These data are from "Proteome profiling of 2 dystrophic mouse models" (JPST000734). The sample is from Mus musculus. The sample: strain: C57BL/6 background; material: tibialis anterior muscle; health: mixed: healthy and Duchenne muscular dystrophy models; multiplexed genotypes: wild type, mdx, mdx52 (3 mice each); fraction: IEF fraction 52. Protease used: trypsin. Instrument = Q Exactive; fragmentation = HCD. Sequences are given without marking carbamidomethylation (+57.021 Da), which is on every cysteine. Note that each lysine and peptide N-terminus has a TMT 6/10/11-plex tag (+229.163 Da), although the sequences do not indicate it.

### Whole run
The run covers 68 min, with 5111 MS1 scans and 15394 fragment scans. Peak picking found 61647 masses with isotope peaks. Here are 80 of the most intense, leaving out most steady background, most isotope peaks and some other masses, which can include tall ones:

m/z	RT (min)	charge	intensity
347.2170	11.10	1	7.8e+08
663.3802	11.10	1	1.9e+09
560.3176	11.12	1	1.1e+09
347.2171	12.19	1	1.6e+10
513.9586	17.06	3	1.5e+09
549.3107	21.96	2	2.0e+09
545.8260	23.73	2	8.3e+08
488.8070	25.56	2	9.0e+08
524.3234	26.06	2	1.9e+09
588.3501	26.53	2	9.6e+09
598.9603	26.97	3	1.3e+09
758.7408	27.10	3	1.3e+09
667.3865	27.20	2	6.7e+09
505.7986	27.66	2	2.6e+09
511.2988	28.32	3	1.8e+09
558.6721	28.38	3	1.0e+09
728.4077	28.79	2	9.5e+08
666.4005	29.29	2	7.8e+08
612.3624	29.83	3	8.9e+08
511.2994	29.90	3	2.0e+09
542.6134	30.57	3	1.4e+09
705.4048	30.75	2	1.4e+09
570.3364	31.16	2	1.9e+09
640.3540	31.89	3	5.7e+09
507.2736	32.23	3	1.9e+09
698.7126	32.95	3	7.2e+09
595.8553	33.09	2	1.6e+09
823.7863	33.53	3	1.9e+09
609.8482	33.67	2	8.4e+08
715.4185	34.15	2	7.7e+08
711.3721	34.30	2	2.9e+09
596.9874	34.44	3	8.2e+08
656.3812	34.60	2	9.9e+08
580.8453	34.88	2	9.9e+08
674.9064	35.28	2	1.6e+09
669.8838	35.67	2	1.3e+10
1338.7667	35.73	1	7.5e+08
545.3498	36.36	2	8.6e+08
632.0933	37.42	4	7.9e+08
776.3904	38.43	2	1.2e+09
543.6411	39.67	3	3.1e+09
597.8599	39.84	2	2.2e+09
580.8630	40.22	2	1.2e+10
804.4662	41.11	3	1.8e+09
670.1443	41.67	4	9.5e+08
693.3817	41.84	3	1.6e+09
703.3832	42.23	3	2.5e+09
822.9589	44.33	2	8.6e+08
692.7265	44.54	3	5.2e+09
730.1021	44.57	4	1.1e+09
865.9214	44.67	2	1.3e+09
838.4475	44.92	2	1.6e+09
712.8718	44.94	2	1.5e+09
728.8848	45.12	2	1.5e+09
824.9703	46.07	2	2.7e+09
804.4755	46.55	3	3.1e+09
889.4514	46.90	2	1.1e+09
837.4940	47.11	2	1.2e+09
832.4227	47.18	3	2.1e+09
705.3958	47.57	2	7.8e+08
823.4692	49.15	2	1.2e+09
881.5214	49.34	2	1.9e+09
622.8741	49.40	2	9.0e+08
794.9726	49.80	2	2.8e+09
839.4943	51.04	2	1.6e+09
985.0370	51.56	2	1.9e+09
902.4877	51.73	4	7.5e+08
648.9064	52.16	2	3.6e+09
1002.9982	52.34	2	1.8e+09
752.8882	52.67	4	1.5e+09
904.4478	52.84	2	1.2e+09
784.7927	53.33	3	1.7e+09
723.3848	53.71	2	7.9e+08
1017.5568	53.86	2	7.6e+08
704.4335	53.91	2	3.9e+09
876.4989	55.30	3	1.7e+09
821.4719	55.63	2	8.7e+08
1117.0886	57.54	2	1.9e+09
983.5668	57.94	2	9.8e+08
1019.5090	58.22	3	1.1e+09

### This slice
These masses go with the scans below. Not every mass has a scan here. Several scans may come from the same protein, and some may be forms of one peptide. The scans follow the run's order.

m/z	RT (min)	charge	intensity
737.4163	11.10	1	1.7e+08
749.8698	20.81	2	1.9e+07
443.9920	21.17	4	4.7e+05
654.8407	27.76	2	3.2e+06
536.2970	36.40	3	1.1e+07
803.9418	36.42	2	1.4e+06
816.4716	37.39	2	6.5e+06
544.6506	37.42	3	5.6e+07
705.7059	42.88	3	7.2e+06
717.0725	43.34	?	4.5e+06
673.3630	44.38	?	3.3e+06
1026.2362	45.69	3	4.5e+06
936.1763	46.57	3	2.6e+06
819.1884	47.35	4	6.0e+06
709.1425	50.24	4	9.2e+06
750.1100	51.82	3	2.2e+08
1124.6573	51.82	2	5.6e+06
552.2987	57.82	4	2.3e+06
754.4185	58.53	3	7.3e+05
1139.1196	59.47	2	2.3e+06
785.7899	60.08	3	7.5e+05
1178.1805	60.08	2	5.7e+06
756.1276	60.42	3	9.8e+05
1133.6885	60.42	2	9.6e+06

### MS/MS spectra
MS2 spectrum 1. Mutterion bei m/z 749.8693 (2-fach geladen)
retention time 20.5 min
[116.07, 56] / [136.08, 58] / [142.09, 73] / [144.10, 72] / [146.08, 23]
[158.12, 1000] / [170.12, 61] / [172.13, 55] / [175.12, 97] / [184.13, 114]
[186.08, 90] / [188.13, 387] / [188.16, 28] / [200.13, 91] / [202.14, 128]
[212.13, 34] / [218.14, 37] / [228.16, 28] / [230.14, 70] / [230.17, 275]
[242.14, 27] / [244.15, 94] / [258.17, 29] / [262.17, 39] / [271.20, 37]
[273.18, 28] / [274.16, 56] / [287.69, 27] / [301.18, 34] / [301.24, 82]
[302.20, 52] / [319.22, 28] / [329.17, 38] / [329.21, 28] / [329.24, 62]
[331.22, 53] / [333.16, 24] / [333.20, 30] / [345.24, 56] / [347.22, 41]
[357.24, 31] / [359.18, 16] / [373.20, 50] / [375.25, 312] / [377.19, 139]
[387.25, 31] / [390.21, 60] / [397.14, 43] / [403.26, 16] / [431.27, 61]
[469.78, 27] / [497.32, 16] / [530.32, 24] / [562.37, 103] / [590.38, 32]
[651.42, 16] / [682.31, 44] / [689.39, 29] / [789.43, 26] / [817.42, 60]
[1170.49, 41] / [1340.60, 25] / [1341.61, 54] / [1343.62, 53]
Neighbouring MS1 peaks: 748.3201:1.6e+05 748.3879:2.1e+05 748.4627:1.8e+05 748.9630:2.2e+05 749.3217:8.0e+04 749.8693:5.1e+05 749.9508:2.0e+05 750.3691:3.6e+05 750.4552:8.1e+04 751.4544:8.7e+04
Peaks accounted for: 175.12 y1; 390.21 y3; 682.31 y5; 1170.49 y10; 329.24 b1; 530.32 b3; 817.42 b6; 301.24 a1; 789.43 a6; 136.08 Imm-Y; 230.17 whole tag
Likeliest peptide: VSNTGEYESQR
Assignment confidence: good, 90%
Protein: Isoform 2 of Probable thioesterase PNKD (Pnkd, Q69ZP3-2)

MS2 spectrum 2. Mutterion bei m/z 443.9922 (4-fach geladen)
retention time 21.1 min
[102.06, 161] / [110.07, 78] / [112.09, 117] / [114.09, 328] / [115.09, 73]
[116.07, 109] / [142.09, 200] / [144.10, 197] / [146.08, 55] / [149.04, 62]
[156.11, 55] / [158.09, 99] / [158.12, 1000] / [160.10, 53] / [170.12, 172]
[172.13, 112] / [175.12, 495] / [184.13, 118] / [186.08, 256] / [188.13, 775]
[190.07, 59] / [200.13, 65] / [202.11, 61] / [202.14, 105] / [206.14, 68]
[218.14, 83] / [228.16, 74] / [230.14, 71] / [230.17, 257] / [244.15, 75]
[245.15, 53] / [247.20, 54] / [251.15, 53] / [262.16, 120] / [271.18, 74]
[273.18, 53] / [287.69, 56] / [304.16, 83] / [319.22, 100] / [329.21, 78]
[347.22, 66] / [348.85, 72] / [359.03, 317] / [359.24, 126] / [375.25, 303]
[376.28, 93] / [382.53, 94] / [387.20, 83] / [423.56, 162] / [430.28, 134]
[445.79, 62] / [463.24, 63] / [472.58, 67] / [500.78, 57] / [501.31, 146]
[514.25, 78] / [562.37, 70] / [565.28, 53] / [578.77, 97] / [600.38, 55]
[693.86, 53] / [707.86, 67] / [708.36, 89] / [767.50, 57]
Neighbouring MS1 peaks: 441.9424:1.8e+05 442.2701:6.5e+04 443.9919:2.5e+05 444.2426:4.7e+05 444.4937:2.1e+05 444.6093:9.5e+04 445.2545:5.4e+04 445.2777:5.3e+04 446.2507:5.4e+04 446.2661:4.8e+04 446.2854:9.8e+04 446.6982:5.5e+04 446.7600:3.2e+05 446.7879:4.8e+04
Peaks accounted for: 175.12 y1; 359.24 y3; 430.28 y4; 501.31 y5; 600.38 y6; 500.78 y9^2; 387.20 b4^2; 348.85 b6^3; 707.86 b10^2; 158.09 y1-NH3; 271.18 y2-NH3; 514.25 b6-NH3^2; 578.77 b7-NH3^2; 102.06 Imm-E; 112.09 Imm-R-NH3; 230.17 whole tag; 708.36 b10^2 M+1
Likeliest peptide: REEEDREVAAAIR
Assignment confidence: firm, 99%
Protein: E3 ubiquitin-protein ligase ZNF598 (Znf598, Q80YR4)

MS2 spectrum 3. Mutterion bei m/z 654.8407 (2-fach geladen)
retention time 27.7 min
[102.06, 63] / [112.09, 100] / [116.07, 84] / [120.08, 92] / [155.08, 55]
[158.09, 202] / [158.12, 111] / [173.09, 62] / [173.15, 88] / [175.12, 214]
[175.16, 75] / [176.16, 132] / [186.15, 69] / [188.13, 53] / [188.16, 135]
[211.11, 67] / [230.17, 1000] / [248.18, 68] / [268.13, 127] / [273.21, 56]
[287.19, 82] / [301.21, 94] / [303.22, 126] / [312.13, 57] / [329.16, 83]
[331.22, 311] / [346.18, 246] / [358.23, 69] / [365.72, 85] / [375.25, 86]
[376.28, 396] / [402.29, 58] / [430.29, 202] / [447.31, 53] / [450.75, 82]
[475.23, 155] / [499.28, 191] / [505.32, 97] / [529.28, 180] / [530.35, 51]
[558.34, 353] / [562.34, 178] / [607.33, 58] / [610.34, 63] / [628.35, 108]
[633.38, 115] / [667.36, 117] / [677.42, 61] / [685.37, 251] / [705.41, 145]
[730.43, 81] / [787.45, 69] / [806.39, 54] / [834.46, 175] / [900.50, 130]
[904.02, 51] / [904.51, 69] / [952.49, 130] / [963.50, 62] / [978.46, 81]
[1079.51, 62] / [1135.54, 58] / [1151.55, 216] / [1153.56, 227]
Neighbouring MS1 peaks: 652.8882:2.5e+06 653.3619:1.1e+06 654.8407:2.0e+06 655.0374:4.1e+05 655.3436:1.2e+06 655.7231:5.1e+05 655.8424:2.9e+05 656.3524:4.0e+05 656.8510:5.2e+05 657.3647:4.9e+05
Peaks accounted for: 175.12 y1; 346.18 y3; 475.23 y4; 978.46 y8; 331.22 b1; 430.29 b2; 558.34 b3; 705.41 b4; 834.46 b5; 963.50 b6; 158.09 y1-NH3; 329.16 y3-NH3; 303.22 a1; 402.29 a2; 530.35 a3; 677.42 a4; 102.06 Imm-E; 112.09 Imm-R-NH3; 120.08 Imm-F; 230.17 whole tag
Likeliest peptide: TVQFEENGR
Assignment confidence: firm, 99%
Protein: T-complex protein 1 subunit gamma (Cct3, P80318)

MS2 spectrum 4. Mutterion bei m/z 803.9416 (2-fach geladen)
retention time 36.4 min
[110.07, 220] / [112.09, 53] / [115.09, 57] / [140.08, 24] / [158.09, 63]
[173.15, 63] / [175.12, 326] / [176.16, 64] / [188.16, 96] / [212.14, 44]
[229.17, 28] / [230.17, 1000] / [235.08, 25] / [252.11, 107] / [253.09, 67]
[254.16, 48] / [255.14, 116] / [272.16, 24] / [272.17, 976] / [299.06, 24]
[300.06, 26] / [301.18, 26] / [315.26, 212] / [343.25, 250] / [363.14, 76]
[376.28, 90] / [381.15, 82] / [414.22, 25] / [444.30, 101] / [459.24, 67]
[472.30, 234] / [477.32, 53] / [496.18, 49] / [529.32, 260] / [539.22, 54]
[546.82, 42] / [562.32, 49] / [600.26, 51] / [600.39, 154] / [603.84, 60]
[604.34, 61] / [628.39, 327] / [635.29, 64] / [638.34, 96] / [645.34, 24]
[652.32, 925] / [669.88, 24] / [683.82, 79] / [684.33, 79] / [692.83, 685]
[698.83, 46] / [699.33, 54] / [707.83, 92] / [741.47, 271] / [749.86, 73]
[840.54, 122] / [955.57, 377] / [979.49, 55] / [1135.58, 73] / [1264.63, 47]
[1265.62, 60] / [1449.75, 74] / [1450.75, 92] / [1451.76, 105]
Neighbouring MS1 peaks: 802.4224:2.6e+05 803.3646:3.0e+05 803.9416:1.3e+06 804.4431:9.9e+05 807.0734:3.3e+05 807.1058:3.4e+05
Peaks accounted for: 175.12 y1; 272.17 y2; 652.32 y5; 979.49 y8; 1135.58 y10; 1264.63 y11; 343.25 b1; 472.30 b2; 529.32 b3; 628.39 b4; 741.47 b5; 840.54 b6; 955.57 b7; 546.82 b8^2; 603.84 b9^2; 158.09 y1-NH3; 254.16 y2-H2O; 255.14 y2-NH3; 635.29 y5-NH3; 315.26 a1; 444.30 a2; 600.39 a4; 252.11 HN internal; 253.09 N[Deamidated]H internal; 363.14 HNE-H2O internal; 381.15 HNE internal; 496.18 N[Deamidated]HNE internal; 110.07 Imm-H; 112.09 Imm-R-NH3; 230.17 whole tag; 604.34 b9^2 M+1
Likeliest peptide: LEGVLVN[Deamidated]HNEPR
Assignment confidence: firm, 99%
Protein: Myopalladin (Mypn, Q5DTJ9)

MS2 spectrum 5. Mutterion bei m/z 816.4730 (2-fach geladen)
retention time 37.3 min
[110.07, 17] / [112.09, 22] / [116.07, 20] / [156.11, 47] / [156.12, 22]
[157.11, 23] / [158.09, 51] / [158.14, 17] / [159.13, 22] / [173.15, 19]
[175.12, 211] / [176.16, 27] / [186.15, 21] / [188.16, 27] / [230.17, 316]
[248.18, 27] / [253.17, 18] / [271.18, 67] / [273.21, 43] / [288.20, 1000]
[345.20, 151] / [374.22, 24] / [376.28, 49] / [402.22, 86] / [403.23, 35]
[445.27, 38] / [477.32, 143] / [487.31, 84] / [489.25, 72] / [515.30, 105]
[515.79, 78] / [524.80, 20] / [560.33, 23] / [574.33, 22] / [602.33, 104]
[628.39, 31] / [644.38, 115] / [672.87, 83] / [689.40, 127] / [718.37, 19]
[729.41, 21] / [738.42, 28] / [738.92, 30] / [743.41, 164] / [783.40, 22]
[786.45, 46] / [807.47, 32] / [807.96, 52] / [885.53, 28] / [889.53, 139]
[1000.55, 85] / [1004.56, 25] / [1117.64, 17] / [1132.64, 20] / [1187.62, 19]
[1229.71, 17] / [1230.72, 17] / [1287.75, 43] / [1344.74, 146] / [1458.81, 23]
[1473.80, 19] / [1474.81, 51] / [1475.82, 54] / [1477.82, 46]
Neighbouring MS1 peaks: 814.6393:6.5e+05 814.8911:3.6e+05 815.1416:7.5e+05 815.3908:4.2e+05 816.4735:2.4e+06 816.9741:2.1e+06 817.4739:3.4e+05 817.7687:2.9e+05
Peaks accounted for: 175.12 y1; 288.20 y2; 403.23 y3; 889.53 y5; 445.27 y5^2; 1004.56 y6; 1117.64 y7; 1230.72 y8; 1287.75 y9; 644.38 y9^2; 345.20 b1; 402.22 b2; 515.30 b3; 628.39 b4; 743.41 b5; 1229.71 b7; 1344.74 b8; 672.87 b8^2; 729.41 b9^2; 157.11 y1-H2O; 158.09 y1-NH3; 271.18 y2-NH3; 374.22 a2; 487.31 a3; 807.47 parent-H2O^2; 807.96 parent-NH3^2; 602.33 DKE internal; 112.09 Imm-R-NH3; 230.17 whole tag
Likeliest peptide: DGIIDKEDLR
Assignment confidence: firm, 99%
Protein: Myosin regulatory light chain 11 (Myl11, P97457)

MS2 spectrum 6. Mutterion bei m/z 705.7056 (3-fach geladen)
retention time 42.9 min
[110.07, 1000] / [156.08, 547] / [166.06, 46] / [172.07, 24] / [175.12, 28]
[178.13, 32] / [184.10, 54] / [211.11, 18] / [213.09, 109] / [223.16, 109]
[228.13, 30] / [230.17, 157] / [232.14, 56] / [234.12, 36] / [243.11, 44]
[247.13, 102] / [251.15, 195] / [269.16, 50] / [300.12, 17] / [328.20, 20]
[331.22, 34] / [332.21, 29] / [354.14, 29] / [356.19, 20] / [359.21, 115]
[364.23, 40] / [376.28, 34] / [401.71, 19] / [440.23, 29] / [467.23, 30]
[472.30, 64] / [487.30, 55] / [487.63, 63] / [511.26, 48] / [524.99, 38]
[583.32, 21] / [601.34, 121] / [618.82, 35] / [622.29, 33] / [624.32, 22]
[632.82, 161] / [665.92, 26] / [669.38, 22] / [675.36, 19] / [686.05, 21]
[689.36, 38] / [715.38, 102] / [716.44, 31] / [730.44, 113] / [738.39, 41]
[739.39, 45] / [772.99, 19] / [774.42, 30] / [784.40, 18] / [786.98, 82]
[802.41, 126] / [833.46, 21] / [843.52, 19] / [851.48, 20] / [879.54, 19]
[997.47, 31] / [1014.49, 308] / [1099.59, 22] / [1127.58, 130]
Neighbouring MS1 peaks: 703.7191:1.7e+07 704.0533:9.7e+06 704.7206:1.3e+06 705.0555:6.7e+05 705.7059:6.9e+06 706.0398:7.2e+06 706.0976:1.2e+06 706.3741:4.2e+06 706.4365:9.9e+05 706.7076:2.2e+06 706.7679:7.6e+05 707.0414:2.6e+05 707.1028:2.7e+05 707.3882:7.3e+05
Peaks accounted for: 156.08 y1; 269.16 y2; 440.23 y4; 511.26 y5; 738.39 y7; 851.48 y8; 359.21 b1; 472.30 b2; 601.34 b3; 715.38 b4; 802.41 b5; 1014.49 b7; 1127.58 b8; 632.82 b9^2; 689.36 b10^2; 251.15 y2-H2O; 622.29 y6-NH3; 784.40 b5-H2O; 997.47 b7-NH3; 624.32 b9-NH3^2; 331.22 a1; 774.42 a5; 1099.59 a8; 172.07 GN internal; 213.09 PD internal; 228.13 VQ internal; 243.11 AGN internal; 300.12 SPD internal; 356.19 VQAG internal; 364.23 IHI internal; 110.07 Imm-H; 230.17 whole tag
Likeliest peptide: ELENSPDIHIVQAGNLH
Assignment confidence: firm, 99%
Protein: Myopalladin (Mypn, Q5DTJ9)

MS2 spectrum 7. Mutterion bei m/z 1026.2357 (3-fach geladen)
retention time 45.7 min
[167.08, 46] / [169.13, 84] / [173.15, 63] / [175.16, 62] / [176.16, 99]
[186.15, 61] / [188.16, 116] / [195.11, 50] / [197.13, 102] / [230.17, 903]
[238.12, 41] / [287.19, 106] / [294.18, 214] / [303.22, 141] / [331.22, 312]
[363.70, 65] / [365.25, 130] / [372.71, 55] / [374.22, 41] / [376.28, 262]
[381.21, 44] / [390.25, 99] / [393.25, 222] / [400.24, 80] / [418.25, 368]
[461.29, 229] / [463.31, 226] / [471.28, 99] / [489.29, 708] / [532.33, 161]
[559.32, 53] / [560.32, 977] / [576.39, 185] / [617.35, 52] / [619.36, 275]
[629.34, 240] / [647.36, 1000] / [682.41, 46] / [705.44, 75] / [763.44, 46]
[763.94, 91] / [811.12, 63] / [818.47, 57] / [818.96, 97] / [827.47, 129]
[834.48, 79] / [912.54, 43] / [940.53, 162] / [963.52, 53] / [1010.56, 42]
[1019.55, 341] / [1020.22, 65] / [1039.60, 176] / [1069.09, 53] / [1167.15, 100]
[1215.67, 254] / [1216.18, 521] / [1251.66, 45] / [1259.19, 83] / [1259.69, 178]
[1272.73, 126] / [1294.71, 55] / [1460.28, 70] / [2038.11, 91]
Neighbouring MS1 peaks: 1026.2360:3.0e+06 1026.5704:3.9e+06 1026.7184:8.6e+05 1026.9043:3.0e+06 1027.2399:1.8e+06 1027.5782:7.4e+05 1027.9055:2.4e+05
Peaks accounted for: 376.28 y1; 463.31 y2; 576.39 y3; 705.44 y4; 834.48 y5; 963.52 y6; 1272.73 y9; 763.44 y11^2; 827.47 y12^2; 2038.11 y16; 1019.55 y16^2; 1069.09 y17^2; 1167.15 y19^2; 1215.67 y20^2; 1259.19 y21^2; 331.22 b1; 418.25 b2; 489.29 b3; 560.32 b4; 647.36 b5; 940.53 b8; 1039.60 b9; 1294.71 b12; 818.47 y12-H2O^2; 818.96 y12-NH3^2; 400.24 b2-H2O; 471.28 b3-H2O; 629.34 b5-H2O; 303.22 a1; 390.25 a2; 461.29 a3; 532.33 a4; 619.36 a5; 912.54 a8; 169.13 PV-CO internal; 195.11 PP internal; 197.13 PV internal; 294.18 PPV internal; 381.21 SPPV internal; 393.25 PPVV internal; 230.17 whole tag; 1216.18 y20^2 M+1; 1259.69 y21^2 M+1
Likeliest peptide: TSAASPPVVPSAEQPRPIVEEELSK
Assignment confidence: firm, 99%
Protein: Protein phosphatase inhibitor 2 (Ppp1r2, Q9DCL8)

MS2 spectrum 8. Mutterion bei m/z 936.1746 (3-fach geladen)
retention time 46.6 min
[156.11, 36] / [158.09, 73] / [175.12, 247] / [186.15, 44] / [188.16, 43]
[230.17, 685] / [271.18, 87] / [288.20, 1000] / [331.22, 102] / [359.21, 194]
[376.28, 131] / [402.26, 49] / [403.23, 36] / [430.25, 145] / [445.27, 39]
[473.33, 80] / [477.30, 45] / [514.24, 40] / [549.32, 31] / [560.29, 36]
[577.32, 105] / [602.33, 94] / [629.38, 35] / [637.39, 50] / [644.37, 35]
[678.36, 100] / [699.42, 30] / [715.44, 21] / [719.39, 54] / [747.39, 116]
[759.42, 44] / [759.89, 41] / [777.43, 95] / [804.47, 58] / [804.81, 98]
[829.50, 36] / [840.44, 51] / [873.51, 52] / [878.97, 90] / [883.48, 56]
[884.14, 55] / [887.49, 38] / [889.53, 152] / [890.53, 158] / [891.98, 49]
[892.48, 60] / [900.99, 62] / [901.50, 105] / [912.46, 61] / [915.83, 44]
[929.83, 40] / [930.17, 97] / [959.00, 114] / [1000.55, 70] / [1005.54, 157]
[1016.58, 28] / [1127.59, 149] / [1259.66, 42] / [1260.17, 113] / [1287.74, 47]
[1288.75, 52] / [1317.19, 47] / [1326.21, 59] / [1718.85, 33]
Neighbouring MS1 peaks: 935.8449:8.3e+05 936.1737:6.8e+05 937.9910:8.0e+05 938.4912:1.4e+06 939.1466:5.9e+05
Peaks accounted for: 175.12 y1; 288.20 y2; 403.23 y3; 889.53 y5; 445.27 y5^2; 1287.74 y9; 644.37 y9^2; 900.99 y13^2; 359.21 b1; 430.25 b2; 577.32 b3; 678.36 b4; 777.43 b5; 890.53 b6; 1005.54 b7; 759.89 b11^2; 959.00 b15^2; 1259.66 b18^2; 158.09 y1-NH3; 271.18 y2-NH3; 891.98 y13-H2O^2; 759.42 b5-H2O; 892.48 b14-H2O^2; 331.22 a1; 402.26 a2; 549.32 a3; 929.83 parent-H2O^3; 930.17 parent-NH3^3; 514.24 DQNR internal; 602.33 DKE internal; 230.17 whole tag; 901.50 y13^2 M+1; 1288.75 y9 M+1
Likeliest peptide: EAFTVIDQNRDGIIDKEDLR via the M+1 peak
Assignment confidence: good, 90%
Protein: Myosin regulatory light chain 11 (Myl11, P97457)

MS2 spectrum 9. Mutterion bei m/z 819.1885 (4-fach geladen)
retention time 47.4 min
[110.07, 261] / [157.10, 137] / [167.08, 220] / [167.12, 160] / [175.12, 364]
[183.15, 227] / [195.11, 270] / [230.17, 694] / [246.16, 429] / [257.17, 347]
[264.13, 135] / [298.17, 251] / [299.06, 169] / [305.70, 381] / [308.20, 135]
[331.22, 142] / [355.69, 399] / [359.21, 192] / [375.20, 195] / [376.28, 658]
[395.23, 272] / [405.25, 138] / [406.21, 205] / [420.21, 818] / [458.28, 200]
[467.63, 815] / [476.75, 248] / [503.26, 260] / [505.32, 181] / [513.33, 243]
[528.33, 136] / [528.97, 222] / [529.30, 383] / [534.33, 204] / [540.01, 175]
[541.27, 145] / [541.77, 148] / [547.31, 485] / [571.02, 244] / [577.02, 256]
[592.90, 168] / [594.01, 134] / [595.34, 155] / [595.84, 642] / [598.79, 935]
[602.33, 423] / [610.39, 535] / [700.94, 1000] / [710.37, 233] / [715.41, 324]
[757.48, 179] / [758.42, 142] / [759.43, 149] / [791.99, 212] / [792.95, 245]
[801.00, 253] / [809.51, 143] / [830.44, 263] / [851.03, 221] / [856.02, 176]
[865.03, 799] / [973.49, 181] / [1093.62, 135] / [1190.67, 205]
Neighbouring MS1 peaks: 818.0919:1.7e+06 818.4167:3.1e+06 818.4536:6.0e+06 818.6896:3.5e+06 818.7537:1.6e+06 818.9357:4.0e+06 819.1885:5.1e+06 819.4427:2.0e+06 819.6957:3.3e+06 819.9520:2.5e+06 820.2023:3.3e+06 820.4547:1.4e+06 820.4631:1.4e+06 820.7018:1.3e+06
Peaks accounted for: 376.28 y1; 513.33 y2; 257.17 y2^2; 610.39 y3; 305.70 y3^2; 1093.62 y8; 547.31 y8^2; 1190.67 y9; 595.84 y9^2; 792.95 y13^2; 528.97 y13^3; 359.21 b1; 458.28 b2; 595.34 b3; 298.17 b3^2; 710.37 b4; 355.69 b4^2; 420.21 b5^2; 476.75 b6^2; 541.27 b7^2; 598.79 b8^2; 331.22 a1; 167.12 PP-CO internal; 195.11 PP internal; 308.20 PPL internal; 395.23 LPSP internal; 405.25 PPPL internal; 110.07 Imm-H; 230.17 whole tag; 529.30 y13^3 M+1; 541.77 b7^2 M+1
Likeliest peptide: EVHDELEDLPSPPPPLSPPPTTSPHK via the M+2 peak
Assignment confidence: firm, 99%
Protein: Gephyrin (Gphn, Q8BUV3)

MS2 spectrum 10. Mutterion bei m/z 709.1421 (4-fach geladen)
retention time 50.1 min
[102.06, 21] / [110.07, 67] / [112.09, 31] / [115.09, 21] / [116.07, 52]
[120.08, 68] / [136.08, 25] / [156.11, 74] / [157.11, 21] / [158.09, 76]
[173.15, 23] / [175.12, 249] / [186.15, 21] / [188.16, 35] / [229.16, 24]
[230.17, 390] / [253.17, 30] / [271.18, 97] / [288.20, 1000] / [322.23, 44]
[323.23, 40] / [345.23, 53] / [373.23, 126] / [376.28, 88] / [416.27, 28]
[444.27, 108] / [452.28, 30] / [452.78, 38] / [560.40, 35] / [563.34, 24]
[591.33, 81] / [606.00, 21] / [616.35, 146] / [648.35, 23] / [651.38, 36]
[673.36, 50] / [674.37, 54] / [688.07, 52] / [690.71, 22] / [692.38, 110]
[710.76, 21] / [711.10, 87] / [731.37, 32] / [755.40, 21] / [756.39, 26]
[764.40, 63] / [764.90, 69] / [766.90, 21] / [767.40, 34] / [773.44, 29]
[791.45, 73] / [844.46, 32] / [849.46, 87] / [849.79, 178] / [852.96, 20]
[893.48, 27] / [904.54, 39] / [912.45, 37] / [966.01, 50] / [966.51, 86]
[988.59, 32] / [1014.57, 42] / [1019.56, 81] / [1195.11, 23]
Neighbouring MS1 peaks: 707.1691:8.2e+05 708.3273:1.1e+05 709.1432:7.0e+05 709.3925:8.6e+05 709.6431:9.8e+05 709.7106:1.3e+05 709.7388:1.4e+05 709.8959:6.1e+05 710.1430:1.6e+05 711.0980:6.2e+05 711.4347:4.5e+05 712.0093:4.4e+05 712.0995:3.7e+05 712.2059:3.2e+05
Peaks accounted for: 175.12 y1; 288.20 y2; 452.28 y5^2; 651.38 y9^2; 373.23 b1; 444.27 b2; 591.33 b3; 692.38 b4; 791.45 b5; 904.54 b6; 1019.56 b7; 766.90 b11^2; 966.01 b15^2; 849.46 b18^3; 157.11 y1-H2O; 158.09 y1-NH3; 271.18 y2-NH3; 674.37 b4-H2O; 773.44 b5-H2O; 345.23 a1; 416.27 a2; 563.34 a3; 616.35 DKE[Methyl] internal; 731.37 DKE[Methyl]D internal; 112.09 Imm-R-NH3; 120.08 Imm-F; 230.17 whole tag; 767.40 b11^2 M+1; 849.79 b18^3 M+1; 966.51 b15^2 M+1
Likeliest peptide: E[Methyl]AFTVIDQNRDGIIDKE[Methyl]DLR
Assignment confidence: fair, 75%
Also possible: E[Methyl]AFTVIDQNRDGIIDKED[Methyl]LR [speculative, 15%]
Same sequence; the site is what is uncertain.
Protein: Myosin regulatory light chain 11 (Myl11, P97457)

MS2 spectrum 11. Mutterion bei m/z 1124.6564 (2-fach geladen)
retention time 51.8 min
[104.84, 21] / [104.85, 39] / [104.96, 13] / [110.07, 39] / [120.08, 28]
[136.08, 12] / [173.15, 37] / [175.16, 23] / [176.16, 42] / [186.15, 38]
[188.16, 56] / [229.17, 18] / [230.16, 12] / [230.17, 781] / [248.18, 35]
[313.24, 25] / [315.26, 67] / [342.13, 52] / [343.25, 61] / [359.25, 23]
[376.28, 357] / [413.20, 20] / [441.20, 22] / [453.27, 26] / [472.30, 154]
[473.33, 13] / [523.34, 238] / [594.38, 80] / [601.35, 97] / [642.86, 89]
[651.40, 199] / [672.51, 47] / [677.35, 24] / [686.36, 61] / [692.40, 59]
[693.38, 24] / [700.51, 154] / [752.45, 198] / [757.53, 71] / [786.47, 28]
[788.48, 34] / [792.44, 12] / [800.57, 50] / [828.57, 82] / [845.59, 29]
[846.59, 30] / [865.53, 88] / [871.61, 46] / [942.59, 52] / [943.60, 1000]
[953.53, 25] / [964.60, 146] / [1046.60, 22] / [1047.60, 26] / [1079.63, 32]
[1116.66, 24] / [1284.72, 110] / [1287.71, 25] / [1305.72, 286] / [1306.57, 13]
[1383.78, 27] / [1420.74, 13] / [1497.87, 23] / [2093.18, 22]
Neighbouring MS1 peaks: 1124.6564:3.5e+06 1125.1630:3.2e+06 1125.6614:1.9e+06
Peaks accounted for: 376.28 y1; 523.34 y2; 594.38 y3; 651.40 y4; 752.45 y5; 865.53 y6; 964.60 y7; 1079.63 y8; 1305.72 y10; 1420.74 y11; 953.53 y14^2; 343.25 b1; 700.51 b2; 757.53 b3; 828.57 b4; 943.60 b5; 1284.72 b8; 642.86 b8^2; 1383.78 b9; 692.40 b9^2; 359.25 y1-NH3; 1287.71 y10-H2O; 315.26 a1; 672.51 a2; 800.57 a4; 342.13 DPE internal; 441.20 PEDV internal; 601.35 KGAD internal; 120.08 Imm-F; 230.17 whole tag
Likeliest peptide: LKGADPEDVITGAFK
Assignment confidence: firm, 99%
Protein: Myosin regulatory light chain 11 (Myl11, P97457)

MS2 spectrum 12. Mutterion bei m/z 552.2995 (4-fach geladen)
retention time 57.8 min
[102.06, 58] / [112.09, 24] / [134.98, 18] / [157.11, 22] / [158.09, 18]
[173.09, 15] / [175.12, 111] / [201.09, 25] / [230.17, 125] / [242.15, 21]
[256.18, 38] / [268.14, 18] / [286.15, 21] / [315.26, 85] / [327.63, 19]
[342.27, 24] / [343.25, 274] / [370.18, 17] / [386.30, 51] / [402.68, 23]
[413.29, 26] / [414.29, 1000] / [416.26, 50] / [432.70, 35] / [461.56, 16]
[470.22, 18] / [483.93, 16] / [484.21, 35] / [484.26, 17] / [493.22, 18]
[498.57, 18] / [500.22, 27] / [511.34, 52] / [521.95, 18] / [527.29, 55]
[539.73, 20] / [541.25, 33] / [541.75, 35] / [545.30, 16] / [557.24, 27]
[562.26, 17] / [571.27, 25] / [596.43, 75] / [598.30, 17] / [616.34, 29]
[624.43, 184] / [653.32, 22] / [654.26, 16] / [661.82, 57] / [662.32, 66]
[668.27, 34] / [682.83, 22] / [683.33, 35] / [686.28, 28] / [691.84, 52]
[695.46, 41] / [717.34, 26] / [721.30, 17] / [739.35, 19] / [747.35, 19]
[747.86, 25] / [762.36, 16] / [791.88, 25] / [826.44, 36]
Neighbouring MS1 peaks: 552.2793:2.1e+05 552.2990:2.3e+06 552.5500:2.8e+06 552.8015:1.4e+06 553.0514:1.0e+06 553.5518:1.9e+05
Peaks accounted for: nothing assigned
Likeliest peptide: unknown

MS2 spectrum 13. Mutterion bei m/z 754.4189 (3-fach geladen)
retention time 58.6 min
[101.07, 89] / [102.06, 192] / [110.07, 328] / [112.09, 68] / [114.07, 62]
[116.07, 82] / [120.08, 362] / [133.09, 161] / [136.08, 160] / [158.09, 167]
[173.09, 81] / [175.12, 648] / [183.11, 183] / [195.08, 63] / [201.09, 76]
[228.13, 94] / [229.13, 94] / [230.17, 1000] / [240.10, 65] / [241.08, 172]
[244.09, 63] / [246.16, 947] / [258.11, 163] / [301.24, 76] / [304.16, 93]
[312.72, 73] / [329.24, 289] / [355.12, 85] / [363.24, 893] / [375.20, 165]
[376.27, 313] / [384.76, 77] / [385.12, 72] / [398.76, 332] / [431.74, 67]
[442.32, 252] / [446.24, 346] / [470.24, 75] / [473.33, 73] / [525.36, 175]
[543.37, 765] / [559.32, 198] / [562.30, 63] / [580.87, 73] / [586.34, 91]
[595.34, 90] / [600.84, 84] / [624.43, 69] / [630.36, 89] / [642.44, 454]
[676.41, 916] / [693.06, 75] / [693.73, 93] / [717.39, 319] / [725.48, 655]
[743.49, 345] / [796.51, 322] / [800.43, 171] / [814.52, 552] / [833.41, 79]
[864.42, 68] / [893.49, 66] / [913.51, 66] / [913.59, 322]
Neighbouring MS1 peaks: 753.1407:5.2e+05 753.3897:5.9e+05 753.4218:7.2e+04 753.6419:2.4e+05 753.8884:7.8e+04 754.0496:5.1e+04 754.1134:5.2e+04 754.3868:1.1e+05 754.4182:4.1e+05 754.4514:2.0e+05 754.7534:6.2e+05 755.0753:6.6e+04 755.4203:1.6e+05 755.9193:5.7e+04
Peaks accounted for: 175.12 y1; 246.16 y2; 375.20 y3; 446.24 y4; 559.32 y5; 630.36 y6; 717.39 y7; 864.42 y8; 329.24 b1; 442.32 b2; 543.37 b3; 642.44 b4; 743.49 b5; 814.52 b6; 913.59 b7; 158.09 y1-NH3; 229.13 y2-NH3; 800.43 y8-CH4SO; 913.51 y9-CH4SO; 525.36 b3-H2O; 624.43 b4-H2O; 725.48 b5-H2O; 796.51 b6-H2O; 301.24 a1; 173.09 TA internal; 201.09 AE internal; 228.13 VQ internal; 240.10 QE-H2O internal; 244.09 EN internal; 258.11 QE internal; 101.07 Imm-Q; 102.06 Imm-E; 112.09 Imm-R-NH3; 230.17 whole tag
Likeliest peptide: VLTVTAVQENLM[Oxidation]SALAEAR
Assignment confidence: firm, 99%
Protein: Trifunctional purine biosynthetic protein adenosine-3 (Gart, Q64737)

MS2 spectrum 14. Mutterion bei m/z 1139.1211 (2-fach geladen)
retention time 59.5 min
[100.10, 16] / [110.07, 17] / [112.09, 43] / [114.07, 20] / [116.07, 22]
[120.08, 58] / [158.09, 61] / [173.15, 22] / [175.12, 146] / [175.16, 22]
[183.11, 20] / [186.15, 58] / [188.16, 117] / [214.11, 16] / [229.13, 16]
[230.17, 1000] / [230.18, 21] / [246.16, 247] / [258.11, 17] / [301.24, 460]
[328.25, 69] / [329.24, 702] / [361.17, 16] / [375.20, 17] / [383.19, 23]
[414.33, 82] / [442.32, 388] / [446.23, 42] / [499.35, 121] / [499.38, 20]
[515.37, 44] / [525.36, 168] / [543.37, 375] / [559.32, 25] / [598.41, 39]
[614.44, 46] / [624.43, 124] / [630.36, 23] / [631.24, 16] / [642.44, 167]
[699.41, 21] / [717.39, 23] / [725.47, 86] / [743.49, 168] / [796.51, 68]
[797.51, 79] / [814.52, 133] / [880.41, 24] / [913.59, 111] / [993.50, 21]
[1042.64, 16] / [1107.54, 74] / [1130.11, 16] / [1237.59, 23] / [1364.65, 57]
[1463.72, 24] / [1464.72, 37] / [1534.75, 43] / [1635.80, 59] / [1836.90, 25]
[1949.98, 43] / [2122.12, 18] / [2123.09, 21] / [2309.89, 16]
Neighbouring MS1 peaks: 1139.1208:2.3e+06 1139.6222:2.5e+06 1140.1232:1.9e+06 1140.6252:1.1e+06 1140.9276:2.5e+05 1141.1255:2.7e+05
Compared with scan 13, the neutral mass is about 15.99 Da heavier. Shared peaks include that scan's b7, y1, y2, y3, y4, y5, y6 and y7. Moved by the same mass: that scan's y8 to 880.41.
Peaks accounted for: 175.12 y1; 246.16 y2; 375.20 y3; 446.23 y4; 559.32 y5; 630.36 y6; 717.39 y7; 880.41 y8; 993.50 y9; 1107.54 y10; 1364.65 y12; 1463.72 y13; 1534.75 y14; 1635.80 y15; 329.24 b1; 442.32 b2; 543.37 b3; 642.44 b4; 743.49 b5; 814.52 b6; 913.59 b7; 158.09 y1-NH3; 229.13 y2-NH3; 525.36 b3-H2O; 624.43 b4-H2O; 725.47 b5-H2O; 796.51 b6-H2O; 301.24 a1; 414.33 a2; 515.37 a3; 614.44 a4; 1130.11 parent-H2O^2; 258.11 QE internal; 112.09 Imm-R-NH3; 230.17 whole tag; 1464.72 y13 M+1
Likeliest peptide: VLTVTAVQENLM[Dioxidation]SALAEAR
Assignment confidence: good, 90%
Protein: Trifunctional purine biosynthetic protein adenosine-3 (Gart, Q64737)

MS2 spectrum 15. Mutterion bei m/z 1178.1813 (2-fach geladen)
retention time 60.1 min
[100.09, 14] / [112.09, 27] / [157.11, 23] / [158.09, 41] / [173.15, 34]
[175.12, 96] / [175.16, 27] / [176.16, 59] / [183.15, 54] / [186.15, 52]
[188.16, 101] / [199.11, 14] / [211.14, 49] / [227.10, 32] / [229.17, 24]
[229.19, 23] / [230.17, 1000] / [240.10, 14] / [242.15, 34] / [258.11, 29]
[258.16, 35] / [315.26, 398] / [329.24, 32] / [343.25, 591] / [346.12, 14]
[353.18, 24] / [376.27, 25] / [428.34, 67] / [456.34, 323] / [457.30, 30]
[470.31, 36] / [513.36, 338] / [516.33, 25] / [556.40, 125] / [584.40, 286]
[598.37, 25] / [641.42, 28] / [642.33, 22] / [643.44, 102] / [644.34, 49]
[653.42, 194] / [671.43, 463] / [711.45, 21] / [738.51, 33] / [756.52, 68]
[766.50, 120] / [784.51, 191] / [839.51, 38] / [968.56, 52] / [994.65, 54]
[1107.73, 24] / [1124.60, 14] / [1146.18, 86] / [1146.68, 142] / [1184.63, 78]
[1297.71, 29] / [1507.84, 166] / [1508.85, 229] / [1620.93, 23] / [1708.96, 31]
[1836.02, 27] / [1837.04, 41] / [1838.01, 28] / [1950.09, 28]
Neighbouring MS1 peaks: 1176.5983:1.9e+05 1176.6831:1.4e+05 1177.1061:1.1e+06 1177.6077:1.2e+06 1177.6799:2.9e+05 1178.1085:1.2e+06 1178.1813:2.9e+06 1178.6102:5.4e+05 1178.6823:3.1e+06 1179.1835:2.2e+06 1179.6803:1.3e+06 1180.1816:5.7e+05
Peaks accounted for: 175.12 y1; 343.25 b1; 456.34 b2; 513.36 b3; 584.40 b4; 671.43 b5; 784.51 b6; 994.65 b8; 1107.73 b9; 157.11 y1-H2O; 158.09 y1-NH3; 258.16 y2-CH4SO; 470.31 y4-CH4SO; 598.37 y5-CH4SO; 711.45 y6-CH4SO; 839.51 y7-CH4SO; 968.56 y8-CH4SO; 1184.63 y10-CH4SO; 1297.71 y11-CH4SO; 1507.84 y13-CH4SO; 1620.93 y14-CH4SO; 1836.02 y17-CH4SO; 653.42 b5-H2O; 766.50 b6-H2O; 315.26 a1; 428.34 a2; 556.40 a4; 643.44 a5; 756.52 a6; 1146.18 parent-CH4SO^2; 183.15 LP-CO internal; 211.14 LP internal; 240.10 EQ-H2O internal; 242.15 QL internal; 258.11 EQ internal; 346.12 SEE internal; 112.09 Imm-R-NH3; 230.17 whole tag; 1146.68 parent-CH4SO^2 M+1; 1508.85 y13-CH4SO M+1
Likeliest peptide: LLGASLPLLSEEQLQLVM[Oxidation]R
Assignment confidence: firm, 99%
Protein: Myb-binding protein 1A (Mybbp1a, Q7TPV4)

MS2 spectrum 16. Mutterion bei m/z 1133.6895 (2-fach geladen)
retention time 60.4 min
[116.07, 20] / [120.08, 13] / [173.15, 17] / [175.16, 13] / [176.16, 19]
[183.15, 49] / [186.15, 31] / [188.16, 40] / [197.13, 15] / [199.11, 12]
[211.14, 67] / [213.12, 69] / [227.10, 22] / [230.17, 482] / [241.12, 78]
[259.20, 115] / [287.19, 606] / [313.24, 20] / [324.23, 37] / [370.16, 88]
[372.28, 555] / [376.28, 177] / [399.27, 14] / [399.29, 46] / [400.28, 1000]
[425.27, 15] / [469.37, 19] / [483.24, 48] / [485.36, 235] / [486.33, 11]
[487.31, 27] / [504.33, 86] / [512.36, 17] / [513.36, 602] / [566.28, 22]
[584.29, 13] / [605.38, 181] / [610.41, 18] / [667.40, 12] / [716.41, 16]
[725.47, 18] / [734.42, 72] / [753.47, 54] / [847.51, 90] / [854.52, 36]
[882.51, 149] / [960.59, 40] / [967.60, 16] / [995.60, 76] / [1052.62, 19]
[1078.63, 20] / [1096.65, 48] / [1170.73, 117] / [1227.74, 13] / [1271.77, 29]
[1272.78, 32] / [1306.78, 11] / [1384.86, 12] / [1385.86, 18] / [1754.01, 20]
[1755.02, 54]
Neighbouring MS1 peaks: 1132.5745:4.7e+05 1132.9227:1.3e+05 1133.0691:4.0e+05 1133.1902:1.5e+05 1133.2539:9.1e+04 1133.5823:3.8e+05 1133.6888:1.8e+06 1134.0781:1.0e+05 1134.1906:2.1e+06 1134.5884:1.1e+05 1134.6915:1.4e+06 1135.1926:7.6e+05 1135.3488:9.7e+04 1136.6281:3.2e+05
Peaks accounted for: 376.28 y1; 504.33 y2; 605.38 y3; 734.42 y4; 847.51 y5; 960.59 y6; 1170.73 y8; 1271.77 y9; 1384.86 y10; 1754.01 y13; 287.19 b1; 400.28 b2; 513.36 b3; 610.41 b4; 753.47 b5; 882.51 b6; 995.60 b7; 1096.65 b8; 1306.78 b10; 486.33 y2-H2O; 487.31 y2-NH3; 716.41 y4-H2O; 1078.63 b8-H2O; 259.20 a1; 372.28 a2; 485.36 a3; 725.47 a5; 854.52 a6; 967.60 a7; 183.15 LP-CO internal; 199.11 TP internal; 211.14 LP internal; 213.12 PE[Methyl]-CO internal; 241.12 PE[Methyl] internal; 324.23 LLP internal; 370.16 PE[Methyl]E internal; 425.27 LTPL internal; 483.24 LPE[Methyl]E internal; 584.29 PE[Methyl]ELT internal; 667.40 PLILET internal; 230.17 whole tag; 1272.78 y9 M+1; 1385.86 y10 M+1
Likeliest peptide: GLLPE[Methyl]ELTPLILETQK
Assignment confidence: good, 90%
Protein: Electron transfer flavoprotein subunit alpha, mitochondrial (Etfa, Q99LC5)

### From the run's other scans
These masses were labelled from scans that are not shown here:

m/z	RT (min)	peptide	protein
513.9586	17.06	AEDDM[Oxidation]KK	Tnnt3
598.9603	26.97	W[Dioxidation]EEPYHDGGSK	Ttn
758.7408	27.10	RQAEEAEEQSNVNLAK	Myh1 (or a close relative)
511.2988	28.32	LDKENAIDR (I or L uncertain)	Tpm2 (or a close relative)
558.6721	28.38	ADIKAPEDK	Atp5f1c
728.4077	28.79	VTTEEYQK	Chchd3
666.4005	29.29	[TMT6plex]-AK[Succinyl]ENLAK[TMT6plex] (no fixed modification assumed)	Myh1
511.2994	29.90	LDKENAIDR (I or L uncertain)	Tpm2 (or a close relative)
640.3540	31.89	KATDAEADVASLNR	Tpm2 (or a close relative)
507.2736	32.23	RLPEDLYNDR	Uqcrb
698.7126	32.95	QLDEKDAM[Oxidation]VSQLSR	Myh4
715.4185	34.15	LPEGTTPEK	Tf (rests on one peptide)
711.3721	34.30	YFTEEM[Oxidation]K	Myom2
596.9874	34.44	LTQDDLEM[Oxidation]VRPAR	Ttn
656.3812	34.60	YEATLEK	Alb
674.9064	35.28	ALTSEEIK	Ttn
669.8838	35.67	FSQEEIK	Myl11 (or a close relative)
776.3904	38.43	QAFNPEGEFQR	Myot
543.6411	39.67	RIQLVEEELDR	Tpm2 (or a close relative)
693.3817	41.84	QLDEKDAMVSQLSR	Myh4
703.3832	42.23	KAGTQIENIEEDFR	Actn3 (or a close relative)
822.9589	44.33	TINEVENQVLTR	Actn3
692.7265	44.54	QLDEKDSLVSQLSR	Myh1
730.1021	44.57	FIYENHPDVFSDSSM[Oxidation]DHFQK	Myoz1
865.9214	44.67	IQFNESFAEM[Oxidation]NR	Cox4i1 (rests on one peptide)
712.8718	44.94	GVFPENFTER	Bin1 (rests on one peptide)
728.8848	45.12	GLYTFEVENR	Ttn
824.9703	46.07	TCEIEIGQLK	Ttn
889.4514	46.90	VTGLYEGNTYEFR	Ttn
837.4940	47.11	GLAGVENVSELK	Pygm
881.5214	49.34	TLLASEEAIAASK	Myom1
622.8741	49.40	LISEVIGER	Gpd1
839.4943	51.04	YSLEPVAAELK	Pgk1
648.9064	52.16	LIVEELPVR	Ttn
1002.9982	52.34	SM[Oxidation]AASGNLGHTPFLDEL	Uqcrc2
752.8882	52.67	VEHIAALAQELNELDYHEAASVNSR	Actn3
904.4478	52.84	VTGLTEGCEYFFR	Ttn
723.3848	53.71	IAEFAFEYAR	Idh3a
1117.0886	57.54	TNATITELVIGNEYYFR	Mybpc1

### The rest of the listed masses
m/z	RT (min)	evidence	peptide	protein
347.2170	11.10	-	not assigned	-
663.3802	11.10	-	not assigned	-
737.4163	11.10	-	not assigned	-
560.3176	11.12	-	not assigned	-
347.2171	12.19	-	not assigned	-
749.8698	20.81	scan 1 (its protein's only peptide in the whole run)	VSNTGEYESQR	Pnkd (rests on one peptide)
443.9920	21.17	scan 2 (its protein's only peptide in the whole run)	REEEDREVAAAIR	Znf598 (rests on one peptide)
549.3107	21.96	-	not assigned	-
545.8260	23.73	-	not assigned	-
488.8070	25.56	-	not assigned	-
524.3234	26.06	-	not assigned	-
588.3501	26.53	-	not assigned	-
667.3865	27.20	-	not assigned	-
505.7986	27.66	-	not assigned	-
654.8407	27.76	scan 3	TVQFEENGR	Cct3
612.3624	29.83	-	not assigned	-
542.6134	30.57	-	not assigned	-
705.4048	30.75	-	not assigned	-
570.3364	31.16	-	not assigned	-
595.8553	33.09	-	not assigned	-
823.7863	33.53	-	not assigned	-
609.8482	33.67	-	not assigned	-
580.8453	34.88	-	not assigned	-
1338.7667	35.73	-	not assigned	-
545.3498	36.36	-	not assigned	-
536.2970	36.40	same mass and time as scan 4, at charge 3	LEGVLVN[Deamidated]HNEPR	Mypn
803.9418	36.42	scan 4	LEGVLVN[Deamidated]HNEPR	Mypn
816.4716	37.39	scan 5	DGIIDKEDLR	Myl11
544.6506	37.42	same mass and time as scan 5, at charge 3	DGIIDKEDLR	Myl11
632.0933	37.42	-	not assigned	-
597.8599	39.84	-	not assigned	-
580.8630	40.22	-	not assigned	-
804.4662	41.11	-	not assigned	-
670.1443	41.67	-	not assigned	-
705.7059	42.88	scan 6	ELENSPDIHIVQAGNLH	Mypn
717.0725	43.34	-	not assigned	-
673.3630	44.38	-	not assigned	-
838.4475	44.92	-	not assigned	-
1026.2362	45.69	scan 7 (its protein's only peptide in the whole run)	TSAASPPVVPSAEQPRPIVEEELSK	Ppp1r2 (rests on one peptide)
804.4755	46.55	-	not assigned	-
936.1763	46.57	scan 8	EAFTVIDQNRDGIIDKEDLR via the M+1 peak	Myl11
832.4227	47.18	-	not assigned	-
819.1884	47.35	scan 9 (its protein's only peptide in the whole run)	EVHDELEDLPSPPPPLSPPPTTSPHK via the M+2 peak	Gphn (rests on one peptide)
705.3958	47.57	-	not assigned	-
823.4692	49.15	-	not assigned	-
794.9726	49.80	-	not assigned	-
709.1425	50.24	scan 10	E[Methyl]AFTVIDQNRDGIIDKE[Methyl]DLR (site uncertain)	Myl11
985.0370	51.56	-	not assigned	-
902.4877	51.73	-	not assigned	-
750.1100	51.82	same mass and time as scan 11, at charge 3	LKGADPEDVITGAFK	Myl11
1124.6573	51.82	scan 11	LKGADPEDVITGAFK	Myl11
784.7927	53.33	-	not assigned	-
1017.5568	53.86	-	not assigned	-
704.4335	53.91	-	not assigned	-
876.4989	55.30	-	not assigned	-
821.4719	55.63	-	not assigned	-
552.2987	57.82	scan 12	not assigned	-
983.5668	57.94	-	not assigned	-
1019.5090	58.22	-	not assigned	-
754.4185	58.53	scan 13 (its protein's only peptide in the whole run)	VLTVTAVQENLM[Oxidation]SALAEAR	Gart (rests on one peptide)
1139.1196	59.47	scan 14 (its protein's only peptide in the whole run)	VLTVTAVQENLM[Dioxidation]SALAEAR	Gart (rests on one peptide)
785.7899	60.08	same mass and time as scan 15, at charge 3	LLGASLPLLSEEQLQLVM[Oxidation]R	Mybbp1a
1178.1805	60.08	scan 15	LLGASLPLLSEEQLQLVM[Oxidation]R	Mybbp1a
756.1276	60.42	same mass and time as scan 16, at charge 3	GLLPE[Methyl]ELTPLILETQK	Etfa
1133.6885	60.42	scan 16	GLLPE[Methyl]ELTPLILETQK	Etfa

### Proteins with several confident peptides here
- Scans 4 and 6: 2 peptides of Myopalladin (Mypn, Q5DTJ9). These scans cover residues 306-322 and 575-586 of its 1315 residues.
- Scans 5, 8, 10 and 11: 3 peptides of Myosin regulatory light chain 11 (Myl11, P97457). These scans cover residues 32-51 and 91-105 of its 169 residues.